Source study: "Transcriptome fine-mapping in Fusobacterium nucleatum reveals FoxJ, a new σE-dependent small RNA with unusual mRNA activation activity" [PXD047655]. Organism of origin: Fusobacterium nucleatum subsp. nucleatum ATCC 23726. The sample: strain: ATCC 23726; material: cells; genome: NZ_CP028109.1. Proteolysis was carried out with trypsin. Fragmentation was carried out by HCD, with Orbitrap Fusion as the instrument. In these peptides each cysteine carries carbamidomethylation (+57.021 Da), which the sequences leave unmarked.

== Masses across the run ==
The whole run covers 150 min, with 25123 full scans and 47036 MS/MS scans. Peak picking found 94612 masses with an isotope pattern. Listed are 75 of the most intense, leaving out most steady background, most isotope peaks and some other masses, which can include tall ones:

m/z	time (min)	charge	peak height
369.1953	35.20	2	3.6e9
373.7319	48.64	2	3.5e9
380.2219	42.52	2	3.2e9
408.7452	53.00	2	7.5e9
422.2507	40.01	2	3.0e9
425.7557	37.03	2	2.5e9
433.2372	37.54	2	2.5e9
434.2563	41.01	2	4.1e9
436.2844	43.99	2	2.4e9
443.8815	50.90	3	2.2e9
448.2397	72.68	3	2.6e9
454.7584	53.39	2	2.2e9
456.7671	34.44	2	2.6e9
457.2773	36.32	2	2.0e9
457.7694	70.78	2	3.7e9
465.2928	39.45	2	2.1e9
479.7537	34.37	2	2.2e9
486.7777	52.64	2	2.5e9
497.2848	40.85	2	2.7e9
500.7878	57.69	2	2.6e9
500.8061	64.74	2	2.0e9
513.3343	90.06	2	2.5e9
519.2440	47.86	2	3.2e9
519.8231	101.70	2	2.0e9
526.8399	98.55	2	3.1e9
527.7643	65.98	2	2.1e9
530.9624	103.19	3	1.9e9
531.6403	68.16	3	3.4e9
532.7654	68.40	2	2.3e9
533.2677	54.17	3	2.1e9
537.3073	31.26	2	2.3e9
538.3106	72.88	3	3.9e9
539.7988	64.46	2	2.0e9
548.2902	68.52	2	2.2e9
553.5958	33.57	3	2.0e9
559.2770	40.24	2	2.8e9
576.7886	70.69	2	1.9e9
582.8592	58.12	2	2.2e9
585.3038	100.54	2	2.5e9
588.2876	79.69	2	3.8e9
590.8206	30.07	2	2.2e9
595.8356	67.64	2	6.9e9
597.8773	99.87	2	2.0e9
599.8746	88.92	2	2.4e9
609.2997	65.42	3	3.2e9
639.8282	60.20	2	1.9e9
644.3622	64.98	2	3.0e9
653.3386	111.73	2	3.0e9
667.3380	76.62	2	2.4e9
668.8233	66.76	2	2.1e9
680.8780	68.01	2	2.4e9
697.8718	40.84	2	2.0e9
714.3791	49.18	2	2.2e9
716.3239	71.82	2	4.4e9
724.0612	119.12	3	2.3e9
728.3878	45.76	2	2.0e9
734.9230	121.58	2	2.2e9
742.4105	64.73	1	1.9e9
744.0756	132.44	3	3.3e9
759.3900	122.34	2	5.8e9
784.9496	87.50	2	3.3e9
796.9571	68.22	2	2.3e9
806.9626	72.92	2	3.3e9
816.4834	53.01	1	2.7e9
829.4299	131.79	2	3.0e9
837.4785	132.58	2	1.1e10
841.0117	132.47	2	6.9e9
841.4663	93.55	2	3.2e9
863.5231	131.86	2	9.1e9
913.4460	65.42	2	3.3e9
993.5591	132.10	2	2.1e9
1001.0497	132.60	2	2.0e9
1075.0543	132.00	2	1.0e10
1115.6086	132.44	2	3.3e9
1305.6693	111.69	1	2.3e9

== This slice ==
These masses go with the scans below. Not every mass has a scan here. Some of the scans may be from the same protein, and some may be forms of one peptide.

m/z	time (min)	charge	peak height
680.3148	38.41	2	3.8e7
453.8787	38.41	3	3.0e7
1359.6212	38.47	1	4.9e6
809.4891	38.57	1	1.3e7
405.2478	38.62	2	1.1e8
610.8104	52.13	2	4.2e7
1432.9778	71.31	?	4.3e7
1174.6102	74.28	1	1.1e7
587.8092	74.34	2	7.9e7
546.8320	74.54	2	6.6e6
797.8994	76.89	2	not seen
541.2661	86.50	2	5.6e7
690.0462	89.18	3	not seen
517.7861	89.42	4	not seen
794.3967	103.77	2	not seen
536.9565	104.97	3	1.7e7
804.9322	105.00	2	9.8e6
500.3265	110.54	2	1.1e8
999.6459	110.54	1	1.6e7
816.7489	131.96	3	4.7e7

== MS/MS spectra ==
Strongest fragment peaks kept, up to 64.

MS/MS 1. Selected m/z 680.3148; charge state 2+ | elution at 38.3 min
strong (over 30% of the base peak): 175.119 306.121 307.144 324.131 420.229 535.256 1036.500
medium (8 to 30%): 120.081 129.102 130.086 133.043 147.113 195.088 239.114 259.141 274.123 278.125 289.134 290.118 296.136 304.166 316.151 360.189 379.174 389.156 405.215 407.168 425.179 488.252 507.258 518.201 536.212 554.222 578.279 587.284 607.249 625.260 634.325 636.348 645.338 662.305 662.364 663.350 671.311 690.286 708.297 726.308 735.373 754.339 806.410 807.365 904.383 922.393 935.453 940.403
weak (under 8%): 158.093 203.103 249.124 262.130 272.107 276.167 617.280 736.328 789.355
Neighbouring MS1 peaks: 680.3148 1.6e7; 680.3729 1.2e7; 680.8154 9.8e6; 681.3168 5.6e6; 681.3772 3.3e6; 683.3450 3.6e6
First choice: EGHTEATVDLCK - 0.99
Source protein: Riboflavin biosynthesis protein RibBA (ribA, D5RAX5)
Interpreted peaks: y1-H2O (129.102); y1-NH3 (130.086); imm(C(cam)) (133.043); y1 (147.113); internal GH (195.088); internal HT (239.114); internal LC (274.123); y2-H2O (289.134); y2-NH3 (290.118); a3 (296.136); b3-H2O (306.121); y2 (307.144); internal TVD (316.151); b3 (324.131); b4-H2O (407.168); y3 (420.229); b4 (425.179); y4 (535.256); b5-H2O (536.212); b5 (554.222); y10-H2O++ (578.279); y10++ (587.284); b6 (625.260); y5 (634.325); prec-H2O++ (671.311); b7-H2O (708.297); b7 (726.308); y6 (735.373); y7 (806.410); b8-H2O (807.365); b9-H2O (922.393); y8 (935.453); b9 (940.403); y9 (1036.500)

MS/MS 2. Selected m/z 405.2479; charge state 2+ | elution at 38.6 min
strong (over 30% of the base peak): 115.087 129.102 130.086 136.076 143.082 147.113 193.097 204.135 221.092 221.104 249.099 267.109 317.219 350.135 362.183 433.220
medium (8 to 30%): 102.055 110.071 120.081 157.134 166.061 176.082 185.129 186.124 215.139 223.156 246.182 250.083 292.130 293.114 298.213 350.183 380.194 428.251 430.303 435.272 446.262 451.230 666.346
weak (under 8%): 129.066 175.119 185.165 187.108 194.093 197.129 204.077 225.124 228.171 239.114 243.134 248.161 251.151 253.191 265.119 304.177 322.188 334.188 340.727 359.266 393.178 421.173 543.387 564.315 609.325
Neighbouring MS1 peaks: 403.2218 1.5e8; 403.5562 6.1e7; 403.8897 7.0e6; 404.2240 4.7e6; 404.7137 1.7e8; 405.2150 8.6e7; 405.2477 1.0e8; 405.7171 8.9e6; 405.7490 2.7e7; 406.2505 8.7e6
First choice: EHIALVK - 0.99
Source protein: Riboflavin biosynthesis protein RibBA (ribA, D5RAX5)
Interpreted peaks: a1 (102.055); imm(H) (110.071); y1-H2O (129.102); y1-NH3 (130.086); y1 (147.113); y2-H2O (228.171); a2 (239.114); y2 (246.182); b2-H2O (249.099); b2 (267.109); internal IAL (298.213); internal HIA (322.188); y6++ (340.727); y3 (359.266); b3-H2O (362.183); b3 (380.194); y4 (430.303); b4-H2O (433.220); internal HIAL (435.272); b4 (451.230); y5 (543.387); b5 (564.315)
Looks chimeric with: AAGYELGK [z=2] - b2 (143.082); y2 (204.135); y3 (317.219); y4 (446.262); y5 (609.325); y6 (666.346)

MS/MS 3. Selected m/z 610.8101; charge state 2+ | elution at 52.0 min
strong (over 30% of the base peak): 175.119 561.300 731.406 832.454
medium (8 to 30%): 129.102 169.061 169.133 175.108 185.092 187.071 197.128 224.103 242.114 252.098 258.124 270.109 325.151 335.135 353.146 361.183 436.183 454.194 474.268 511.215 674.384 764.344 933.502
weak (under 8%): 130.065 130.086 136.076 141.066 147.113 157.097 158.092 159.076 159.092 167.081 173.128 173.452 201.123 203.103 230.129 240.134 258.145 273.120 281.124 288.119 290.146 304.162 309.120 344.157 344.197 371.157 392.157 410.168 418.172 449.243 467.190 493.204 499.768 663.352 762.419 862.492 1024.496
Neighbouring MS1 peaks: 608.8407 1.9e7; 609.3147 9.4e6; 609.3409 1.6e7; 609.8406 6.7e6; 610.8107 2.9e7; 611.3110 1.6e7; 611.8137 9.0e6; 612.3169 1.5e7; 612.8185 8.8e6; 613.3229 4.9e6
First choice: EGTTTGISIADR - 0.99
Source protein: Riboflavin biosynthesis protein RibBA (ribA, D5RAX5)
Interpreted peaks: y1-NH3 (158.092); a2 (159.076); b2-H2O (169.061); internal IS-CO (173.128); internal TT-CO (175.108); y1 (175.119); internal TT-H2O (185.092); b2 (187.071); internal IS (201.123); internal TT (203.103); internal GIS-H2O (240.134); internal GIS (258.145); b3-H2O (270.109); y2-NH3 (273.120); b3 (288.119); y2 (290.146); y3-NH3 (344.157); y3 (361.183); b4-H2O (371.157); y4 (474.268); y5 (561.300); y6 (674.384); y7 (731.406); y8 (832.454); y9 (933.502)

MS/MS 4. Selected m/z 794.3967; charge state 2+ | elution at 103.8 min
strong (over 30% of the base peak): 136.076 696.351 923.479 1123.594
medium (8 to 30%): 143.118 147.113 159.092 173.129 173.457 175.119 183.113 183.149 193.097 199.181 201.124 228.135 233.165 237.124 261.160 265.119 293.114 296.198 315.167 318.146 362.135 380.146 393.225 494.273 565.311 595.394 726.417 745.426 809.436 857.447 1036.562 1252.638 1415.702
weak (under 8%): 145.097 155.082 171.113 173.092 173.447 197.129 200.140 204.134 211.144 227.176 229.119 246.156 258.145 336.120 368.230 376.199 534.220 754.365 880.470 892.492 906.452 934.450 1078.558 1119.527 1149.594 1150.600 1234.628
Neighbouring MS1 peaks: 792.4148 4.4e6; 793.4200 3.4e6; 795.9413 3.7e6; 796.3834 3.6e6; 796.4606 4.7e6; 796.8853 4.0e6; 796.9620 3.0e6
First choice: ATYESINLMATFAR - 0.99
Source protein: Riboflavin biosynthesis protein RibBA (ribA, D5RAX5)
Interpreted peaks: imm(Y) (136.076); a2 (145.097); b2-H2O (155.082); b2 (173.092); internal SI-CO (173.129); y1 (175.119); internal SI-H2O (183.113); internal IN-CO (200.140); internal SI (201.124); internal IN (228.135); internal TY-CO (237.124); y2 (246.156); internal TY (265.119); internal YE (293.114); internal SIN (315.167); b3-H2O (318.146); internal YES-H2O (362.135); y3-NH3 (376.199); internal YES (380.146); y3 (393.225); y4 (494.273); b5-H2O (534.220); y5 (565.311); y6 (696.351); y7 (809.436); y8-NH3 (906.452); y8 (923.479); y9 (1036.562); y10 (1123.594); y11-H2O (1234.628); y11 (1252.638); y12 (1415.702)

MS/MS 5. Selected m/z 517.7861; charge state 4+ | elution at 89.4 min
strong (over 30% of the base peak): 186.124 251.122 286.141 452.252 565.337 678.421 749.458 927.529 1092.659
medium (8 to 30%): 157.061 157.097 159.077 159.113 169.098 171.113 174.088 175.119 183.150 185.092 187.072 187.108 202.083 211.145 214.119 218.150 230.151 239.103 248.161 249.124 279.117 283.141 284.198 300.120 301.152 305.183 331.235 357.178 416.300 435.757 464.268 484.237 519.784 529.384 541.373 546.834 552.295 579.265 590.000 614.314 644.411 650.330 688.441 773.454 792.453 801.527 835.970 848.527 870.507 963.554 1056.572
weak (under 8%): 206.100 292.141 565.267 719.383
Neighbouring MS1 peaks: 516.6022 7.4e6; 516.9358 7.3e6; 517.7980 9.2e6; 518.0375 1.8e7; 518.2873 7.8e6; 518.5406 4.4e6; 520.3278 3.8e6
First choice: NSVPSDFTKPGHIFPLIAK - 0.99
Source protein: Riboflavin biosynthesis protein RibBA (ribA, D5RAX5)
Interpreted peaks: a2 (174.088); b2 (202.083); y2 (218.150); b3-H2O (283.141); b3 (301.152); y3 (331.235); y5 (541.373); y10++ (546.834); y16+++ (590.000); y6 (688.441); y14++ (792.453); y7 (801.527); y15++ (835.970); y10 (1092.659)
Looks chimeric with: ADVALIFGTK [z=2] - b2 (187.072); y2 (248.161); b3 (286.141); y3 (305.183); b4 (357.178); y4 (452.252); y5 (565.337); y6 (678.421); y7 (749.458); y8 (848.527); y9 (963.554)

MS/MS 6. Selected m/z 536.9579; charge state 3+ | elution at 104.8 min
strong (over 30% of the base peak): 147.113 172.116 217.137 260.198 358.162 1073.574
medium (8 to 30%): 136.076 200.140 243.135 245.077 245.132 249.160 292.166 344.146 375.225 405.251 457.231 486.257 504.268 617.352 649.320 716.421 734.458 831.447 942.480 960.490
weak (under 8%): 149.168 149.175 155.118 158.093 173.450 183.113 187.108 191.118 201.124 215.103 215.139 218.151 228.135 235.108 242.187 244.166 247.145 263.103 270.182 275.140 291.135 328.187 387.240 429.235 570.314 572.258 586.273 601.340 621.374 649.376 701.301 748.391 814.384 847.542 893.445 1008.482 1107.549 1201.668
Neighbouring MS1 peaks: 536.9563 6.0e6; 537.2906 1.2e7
First choice: MIYKIEDVLEDIK - 0.99
Source protein: Riboflavin biosynthesis protein RibBA (ribA, D5RAX5)
Interpreted peaks: imm(Y) (136.076); y1 (147.113); internal DV-CO (187.108); internal DV (215.103); internal IE-CO (215.139); a2 (217.137); y2-H2O (242.187); internal IE (243.135); internal ED (245.077); b2 (245.132); y2 (260.198); internal YK (292.166); internal DVL (328.187); internal EDV (344.146); internal IED (358.162); y3 (375.225); internal IYK (405.251); internal IEDV (457.231); y4-H2O (486.257); y4 (504.268); y10++ (601.340); y5 (617.352); b5 (649.376); y6 (716.421); y7 (831.447); b7 (893.445); y8-H2O (942.480); y8 (960.490); y9 (1073.574); y10 (1201.668)

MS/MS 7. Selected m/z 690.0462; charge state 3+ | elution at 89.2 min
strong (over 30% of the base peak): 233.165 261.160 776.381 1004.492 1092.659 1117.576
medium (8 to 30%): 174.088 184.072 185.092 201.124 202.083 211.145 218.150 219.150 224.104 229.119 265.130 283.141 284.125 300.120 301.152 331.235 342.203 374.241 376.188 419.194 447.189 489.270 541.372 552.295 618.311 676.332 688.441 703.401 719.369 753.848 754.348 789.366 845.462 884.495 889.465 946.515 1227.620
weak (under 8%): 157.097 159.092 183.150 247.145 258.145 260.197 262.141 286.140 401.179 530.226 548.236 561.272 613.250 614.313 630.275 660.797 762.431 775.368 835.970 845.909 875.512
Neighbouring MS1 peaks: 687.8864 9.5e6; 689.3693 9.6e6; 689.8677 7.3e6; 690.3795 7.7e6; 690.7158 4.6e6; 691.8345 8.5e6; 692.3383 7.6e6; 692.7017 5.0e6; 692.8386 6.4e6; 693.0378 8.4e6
Same neutral mass as scan 5, at another charge and at about the same time. The peaks in common include scan 5's b2, b3, y2, y3, y5, y6, y10 and y15++.
First choice: NSVPSDFTKPGHIFPLIAK - 0.90
Source protein: Riboflavin biosynthesis protein RibBA (ribA, D5RAX5)
Interpreted peaks: a2 (174.088); b2-H2O (184.072); y2-NH3 (201.124); b2 (202.083); y2 (218.150); b3-H2O (283.141); b3-NH3 (284.125); internal PSD (300.120); b3 (301.152); y3 (331.235); internal PSDF (447.189); y5 (541.372); internal PSDFT (548.236); internal PGHIF (552.295); internal PSDFTK (676.332); y6 (688.441); y15++ (835.970); y16++ (884.495); y10 (1092.659)
Looks chimeric with: IFIDLGTEDNIK [z=2] - y2 (260.197); b2 (261.160); y3 (374.241); b4 (489.270); y5 (618.311); y7 (776.381); b8 (889.465); b9 (1004.492); y10 (1117.576)

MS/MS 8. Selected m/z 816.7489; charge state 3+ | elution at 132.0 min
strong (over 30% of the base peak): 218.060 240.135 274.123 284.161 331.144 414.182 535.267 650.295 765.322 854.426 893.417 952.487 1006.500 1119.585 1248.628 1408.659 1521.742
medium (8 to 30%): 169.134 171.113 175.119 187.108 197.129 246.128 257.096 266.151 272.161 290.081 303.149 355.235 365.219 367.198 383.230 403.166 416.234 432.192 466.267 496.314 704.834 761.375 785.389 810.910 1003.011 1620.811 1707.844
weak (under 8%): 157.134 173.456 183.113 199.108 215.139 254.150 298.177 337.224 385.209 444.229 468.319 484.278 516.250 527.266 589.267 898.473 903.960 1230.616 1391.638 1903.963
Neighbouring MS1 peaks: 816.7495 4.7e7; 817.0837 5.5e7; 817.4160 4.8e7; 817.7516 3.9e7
First choice: ICGLTPVSVICEILKDDGTMAR - 0.99
Source protein: Riboflavin biosynthesis protein RibBA (ribA, D5RAX5)
Interpreted peaks: internal PV-CO (169.134); internal GL (171.113); y1 (175.119); internal VS (187.108); internal PV (197.129); internal TP (199.108); internal LT (215.139); internal CG (218.060); a2 (246.128); internal GLT-H2O (254.150); internal PVS-H2O (266.151); internal GLT (272.161); b2 (274.123); internal PVS (284.161); internal CE (290.081); internal TPV (298.177); a3 (303.149); b3 (331.144); internal PVSV (383.230); internal TPVS (385.209); internal ICE (403.166); a4 (416.234); internal CGLT (432.192); b4 (444.229); internal PVSVI (496.314); internal ICEI (516.250); b5-H2O (527.266); y5 (535.267); y6 (650.295); y12++ (704.834); y13++ (761.375); y7 (765.322); y14++ (810.910); y15++ (854.426); y8 (893.417); y16++ (903.960); y17++ (952.487); y18++ (1003.011); y9 (1006.500); y10 (1119.585); y11-H2O (1230.616); y11 (1248.628); y12-NH3 (1391.638); y12 (1408.659); y13 (1521.742); y14 (1620.811); y15 (1707.844); y17 (1903.963)

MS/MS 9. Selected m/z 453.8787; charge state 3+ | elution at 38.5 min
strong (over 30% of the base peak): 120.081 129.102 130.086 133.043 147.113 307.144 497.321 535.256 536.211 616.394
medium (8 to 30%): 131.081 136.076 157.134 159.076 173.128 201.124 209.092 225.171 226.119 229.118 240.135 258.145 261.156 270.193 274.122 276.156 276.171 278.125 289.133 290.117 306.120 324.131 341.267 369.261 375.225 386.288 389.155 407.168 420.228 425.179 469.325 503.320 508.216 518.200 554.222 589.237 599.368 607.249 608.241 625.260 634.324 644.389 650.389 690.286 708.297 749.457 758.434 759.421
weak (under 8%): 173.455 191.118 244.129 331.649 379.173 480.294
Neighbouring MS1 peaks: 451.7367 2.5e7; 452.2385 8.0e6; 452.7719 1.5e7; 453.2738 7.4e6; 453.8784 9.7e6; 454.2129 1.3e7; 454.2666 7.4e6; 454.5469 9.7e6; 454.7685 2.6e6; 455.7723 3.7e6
Same neutral mass as scan 1, at another charge and at about the same time. The peaks in common include that scan's b4, b5, b6, y1, y2, y3, y4 and y5.
First choice: EGHTEATVDLCK - 0.99
Source protein: Riboflavin biosynthesis protein RibBA (ribA, D5RAX5)
Interpreted peaks: y1-H2O (129.102); y1-NH3 (130.086); imm(C(cam)) (133.043); y1 (147.113); a2 (159.076); y2-H2O (289.133); y2-NH3 (290.117); b3-H2O (306.120); y2 (307.144); b3 (324.131); b4-H2O (407.168); y3 (420.228); b4 (425.179); y4 (535.256); b5-H2O (536.211); b5 (554.222); b6 (625.260); y5 (634.324); b7-H2O (708.297)
Looks chimeric with: RLVQFNK [z=2] - y2 (261.156); b2 (270.193); b3 (369.261); b4 (497.321); b5 (644.389); b6 (758.434)

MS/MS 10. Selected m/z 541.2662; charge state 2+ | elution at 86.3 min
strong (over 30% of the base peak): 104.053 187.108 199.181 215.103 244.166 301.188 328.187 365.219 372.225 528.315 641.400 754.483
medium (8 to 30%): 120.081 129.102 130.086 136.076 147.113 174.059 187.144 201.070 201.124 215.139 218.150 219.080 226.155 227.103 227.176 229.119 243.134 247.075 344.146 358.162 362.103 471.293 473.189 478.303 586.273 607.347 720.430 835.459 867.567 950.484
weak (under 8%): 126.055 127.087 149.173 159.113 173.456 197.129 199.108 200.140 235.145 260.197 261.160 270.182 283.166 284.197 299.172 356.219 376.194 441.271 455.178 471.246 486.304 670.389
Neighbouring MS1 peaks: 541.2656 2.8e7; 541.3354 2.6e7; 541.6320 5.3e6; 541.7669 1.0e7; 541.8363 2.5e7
First choice: MDDLEIFAK - 0.99
Source protein: Riboflavin biosynthesis protein RibBA (ribA, D5RAX5)
Interpreted peaks: imm(M) (104.053); imm(F) (120.081); y1-H2O (129.102); y1-NH3 (130.086); y1 (147.113); y2-H2O (200.140); y2-NH3 (201.124); y2 (218.150); a2 (219.080); b2 (247.075); internal DDL (344.146); internal LEI (356.219); internal DLE (358.162); b3 (362.103); y3 (365.219); internal DLEI (471.246); internal DDLE (473.189); y4 (478.303); y5 (607.347); y6 (720.430); y7 (835.459); y8 (950.484)
Looks chimeric with: DVIILGVAGPK [z=2] - b2 (215.103); y2 (244.166); y3 (301.188); b3 (328.187); y4 (372.225); b4 (441.271); y5 (471.293); y6 (528.315); y7 (641.400); y8 (754.483); y9 (867.567)

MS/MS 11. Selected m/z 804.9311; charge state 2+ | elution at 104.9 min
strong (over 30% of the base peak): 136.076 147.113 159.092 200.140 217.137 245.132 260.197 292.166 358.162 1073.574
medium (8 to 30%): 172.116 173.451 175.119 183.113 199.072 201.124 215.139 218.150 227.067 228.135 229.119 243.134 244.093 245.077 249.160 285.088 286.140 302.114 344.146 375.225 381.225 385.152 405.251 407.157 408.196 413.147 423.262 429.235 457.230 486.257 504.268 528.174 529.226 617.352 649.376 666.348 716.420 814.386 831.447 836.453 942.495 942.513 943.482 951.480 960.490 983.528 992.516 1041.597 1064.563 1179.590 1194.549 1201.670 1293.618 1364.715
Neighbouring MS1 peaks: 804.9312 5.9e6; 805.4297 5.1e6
The same neutral mass as scan 6, at another charge and at about the same time. Recurring here: that scan's y3, y4, y5, y6, y7, y8, y9 and y10.
First choice: MIYKIEDVLEDIK - 0.99
Source protein: Riboflavin biosynthesis protein RibBA (ribA, D5RAX5)
Interpreted peaks: imm(Y) (136.076); y1 (147.113); a2 (217.137); b2 (245.132); y2 (260.197); internal EDV (344.146); internal IED (358.162); y3 (375.225); internal IYK (405.251); b3 (408.196); internal IEDV (457.230); y4-H2O (486.257); y4 (504.268); y5 (617.352); b5 (649.376); y6 (716.420); y7 (831.447); y8 (960.490); b8 (992.516); y9 (1073.574); y10 (1201.670)
Looks chimeric with: EDWDIDGLNEYLK [z=2] - b2 (245.077); y3 (423.262); y5 (666.348); y7 (836.453); y8 (951.480); y9 (1064.563); y10 (1179.590)

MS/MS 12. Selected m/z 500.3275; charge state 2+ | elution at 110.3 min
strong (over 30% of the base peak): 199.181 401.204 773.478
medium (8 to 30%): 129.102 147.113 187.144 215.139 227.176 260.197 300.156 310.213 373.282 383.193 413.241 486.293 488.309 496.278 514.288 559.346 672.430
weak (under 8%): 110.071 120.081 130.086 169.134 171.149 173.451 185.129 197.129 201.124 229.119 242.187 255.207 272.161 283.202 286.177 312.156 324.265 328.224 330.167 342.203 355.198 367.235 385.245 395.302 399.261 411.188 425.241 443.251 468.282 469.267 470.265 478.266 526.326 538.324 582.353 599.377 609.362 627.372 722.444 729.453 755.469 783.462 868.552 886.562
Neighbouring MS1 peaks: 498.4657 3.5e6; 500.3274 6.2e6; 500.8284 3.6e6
First choice: IITIADLIK - 0.99
Source protein: Riboflavin biosynthesis protein RibBA (ribA, D5RAX5)
Interpreted peaks: y1-H2O (129.102); y1-NH3 (130.086); y1 (147.113); internal IA (185.129); internal IT-CO (187.144); internal IT-H2O (197.129); a2 (199.181); internal DL-CO (201.124); internal IT (215.139); b2 (227.176); internal DL (229.119); y2-H2O (242.187); y2 (260.197); internal TIA (286.177); internal IAD (300.156); b3-H2O (310.213); b3 (328.224); internal DLI (342.203); y3 (373.282); internal ITIA (399.261); internal TIAD (401.204); internal IADL (413.241); y4 (488.309); y5 (559.346); a6 (599.377); b6-H2O (609.362); b6 (627.372); y6 (672.430); b7-H2O (722.444); y7-H2O (755.469); y7 (773.478); y8-H2O (868.552); y8 (886.562)

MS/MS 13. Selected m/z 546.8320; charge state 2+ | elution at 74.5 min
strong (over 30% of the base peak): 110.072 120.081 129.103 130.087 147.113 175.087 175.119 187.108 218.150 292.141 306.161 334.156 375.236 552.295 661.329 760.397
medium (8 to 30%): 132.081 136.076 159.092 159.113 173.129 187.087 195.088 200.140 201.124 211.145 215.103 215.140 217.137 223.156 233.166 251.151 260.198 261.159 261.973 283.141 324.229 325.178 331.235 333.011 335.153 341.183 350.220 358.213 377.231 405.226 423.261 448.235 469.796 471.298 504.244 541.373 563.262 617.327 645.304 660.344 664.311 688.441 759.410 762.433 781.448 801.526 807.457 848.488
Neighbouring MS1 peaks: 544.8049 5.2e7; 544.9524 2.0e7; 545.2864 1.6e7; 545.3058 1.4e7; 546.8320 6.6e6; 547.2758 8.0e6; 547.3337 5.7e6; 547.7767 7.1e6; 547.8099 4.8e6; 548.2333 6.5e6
Compared with scan 5, this peptide measures about 975.47 Da lighter. Shared peaks include that scan's y2, y3, y5, y6 and y7.
First choice: PGHIFPLIAK - 0.99
Source protein: Riboflavin biosynthesis protein RibBA (ribA, D5RAX5)
Interpreted peaks: imm(H) (110.072); imm(F) (120.081); y1-H2O (129.103); y1-NH3 (130.087); y1 (147.113); y2-H2O (200.140); y2-NH3 (201.124); y2 (218.150); b3 (292.141); internal PLI (324.229); b6++ (325.178); y3 (331.235); internal IFP (358.213); a4 (377.231); b4 (405.226); y8++ (469.796); internal IFPL (471.298); y5 (541.373); b5 (552.295); y6 (688.441); b7 (762.433); y7 (801.526)

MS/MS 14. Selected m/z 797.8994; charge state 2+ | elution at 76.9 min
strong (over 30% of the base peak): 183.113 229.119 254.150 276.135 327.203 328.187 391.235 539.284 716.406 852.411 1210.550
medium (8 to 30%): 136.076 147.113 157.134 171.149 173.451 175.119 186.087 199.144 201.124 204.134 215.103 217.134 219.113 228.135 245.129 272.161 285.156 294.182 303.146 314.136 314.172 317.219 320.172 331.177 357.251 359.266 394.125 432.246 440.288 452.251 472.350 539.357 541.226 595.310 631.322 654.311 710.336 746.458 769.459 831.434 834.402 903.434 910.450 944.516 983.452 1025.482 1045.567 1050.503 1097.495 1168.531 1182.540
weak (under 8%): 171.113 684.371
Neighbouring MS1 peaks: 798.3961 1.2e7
First choice: IDVVANMPTDSGTFK - 0.90
Source protein: Riboflavin biosynthesis protein RibBA (ribA, D5RAX5)
Interpreted peaks: y1 (147.113); a2 (201.124); b2 (229.119); internal VAN (285.156); y2 (294.182); internal PTD (314.136); internal DVV (314.172); b3 (328.187); y4 (452.251); y5 (539.284); b6-NH3 (595.310); y6 (654.311); y8-H2O (834.402); y8 (852.411); y9 (983.452); y10 (1097.495); y11 (1168.531); b12-H2O (1182.540)

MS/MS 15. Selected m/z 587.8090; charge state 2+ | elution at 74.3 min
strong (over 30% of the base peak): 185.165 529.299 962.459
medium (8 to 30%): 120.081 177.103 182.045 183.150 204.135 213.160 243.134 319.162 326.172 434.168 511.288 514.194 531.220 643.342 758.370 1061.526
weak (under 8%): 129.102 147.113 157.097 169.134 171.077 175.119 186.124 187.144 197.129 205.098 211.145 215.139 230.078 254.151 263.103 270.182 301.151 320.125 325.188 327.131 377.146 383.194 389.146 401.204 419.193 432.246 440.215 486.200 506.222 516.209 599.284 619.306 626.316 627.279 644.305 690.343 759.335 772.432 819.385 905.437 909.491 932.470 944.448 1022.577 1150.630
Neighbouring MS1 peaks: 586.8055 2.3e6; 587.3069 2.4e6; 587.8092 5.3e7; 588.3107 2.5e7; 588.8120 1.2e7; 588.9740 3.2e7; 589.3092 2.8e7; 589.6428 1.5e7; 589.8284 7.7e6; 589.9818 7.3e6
First choice: IVGFDNPIDGK - 0.99
Source protein: Riboflavin biosynthesis protein RibBA (ribA, D5RAX5)
Interpreted peaks: imm(F) (120.081); y1-H2O (129.102); y1 (147.113); internal VG (157.097); internal GF-CO (177.103); internal PI-CO (183.150); a2 (185.165); y2-H2O (186.124); y2 (204.135); internal GF (205.098); internal PI (211.145); b2 (213.160); internal DN (230.078); internal FD (263.103); b3 (270.182); y3-H2O (301.151); y3 (319.162); internal GFD (320.125); internal NPI (325.188); internal PID (326.172); internal DNP (327.131); internal FDN (377.146); internal PIDG (383.194); internal VGFD (419.193); y4 (432.246); internal GFDN (434.168); internal DNPI (440.215); y5-H2O (511.288); y5 (529.299); y6-NH3 (626.316); y6 (643.342); y7 (758.370); y8 (905.437); y9-H2O (944.448); y9 (962.459); y10 (1061.526)

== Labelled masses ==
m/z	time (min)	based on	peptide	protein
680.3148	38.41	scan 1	EGHTEATVDLCK	ribA
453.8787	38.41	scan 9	EGHTEATVDLCK	ribA
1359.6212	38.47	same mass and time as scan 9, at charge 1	EGHTEATVDLCK	ribA
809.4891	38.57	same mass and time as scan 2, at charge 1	EHIALVK	ribA
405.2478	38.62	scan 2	EHIALVK	ribA
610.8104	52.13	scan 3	EGTTTGISIADR	ribA
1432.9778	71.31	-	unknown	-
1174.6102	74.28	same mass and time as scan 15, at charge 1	IVGFDNPIDGK	ribA
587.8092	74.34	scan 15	IVGFDNPIDGK	ribA
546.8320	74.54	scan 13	PGHIFPLIAK	ribA
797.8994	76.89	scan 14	IDVVANMPTDSGTFK	ribA
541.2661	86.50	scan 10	MDDLEIFAK	ribA
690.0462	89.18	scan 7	NSVPSDFTKPGHIFPLIAK	ribA
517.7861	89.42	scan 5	NSVPSDFTKPGHIFPLIAK	ribA
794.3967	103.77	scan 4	ATYESINLMATFAR	ribA
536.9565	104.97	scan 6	MIYKIEDVLEDIK	ribA
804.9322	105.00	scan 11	MIYKIEDVLEDIK	ribA
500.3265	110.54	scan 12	IITIADLIK	ribA
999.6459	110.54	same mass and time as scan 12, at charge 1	IITIADLIK	ribA
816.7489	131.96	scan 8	ICGLTPVSVICEILKDDGTMAR	ribA

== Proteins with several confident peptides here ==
- Scans 1, 2, 3, 4, 5, 6, 7, 8, 9, 10, 11, 12, 13, 14 and 15: 12 peptides of Riboflavin biosynthesis protein RibBA (ribA, D5RAX5). These scans cover residues 1-13, 39-52, 92-103, 114-132, 140-182, 188-196 and 207-239 of its 399 residues.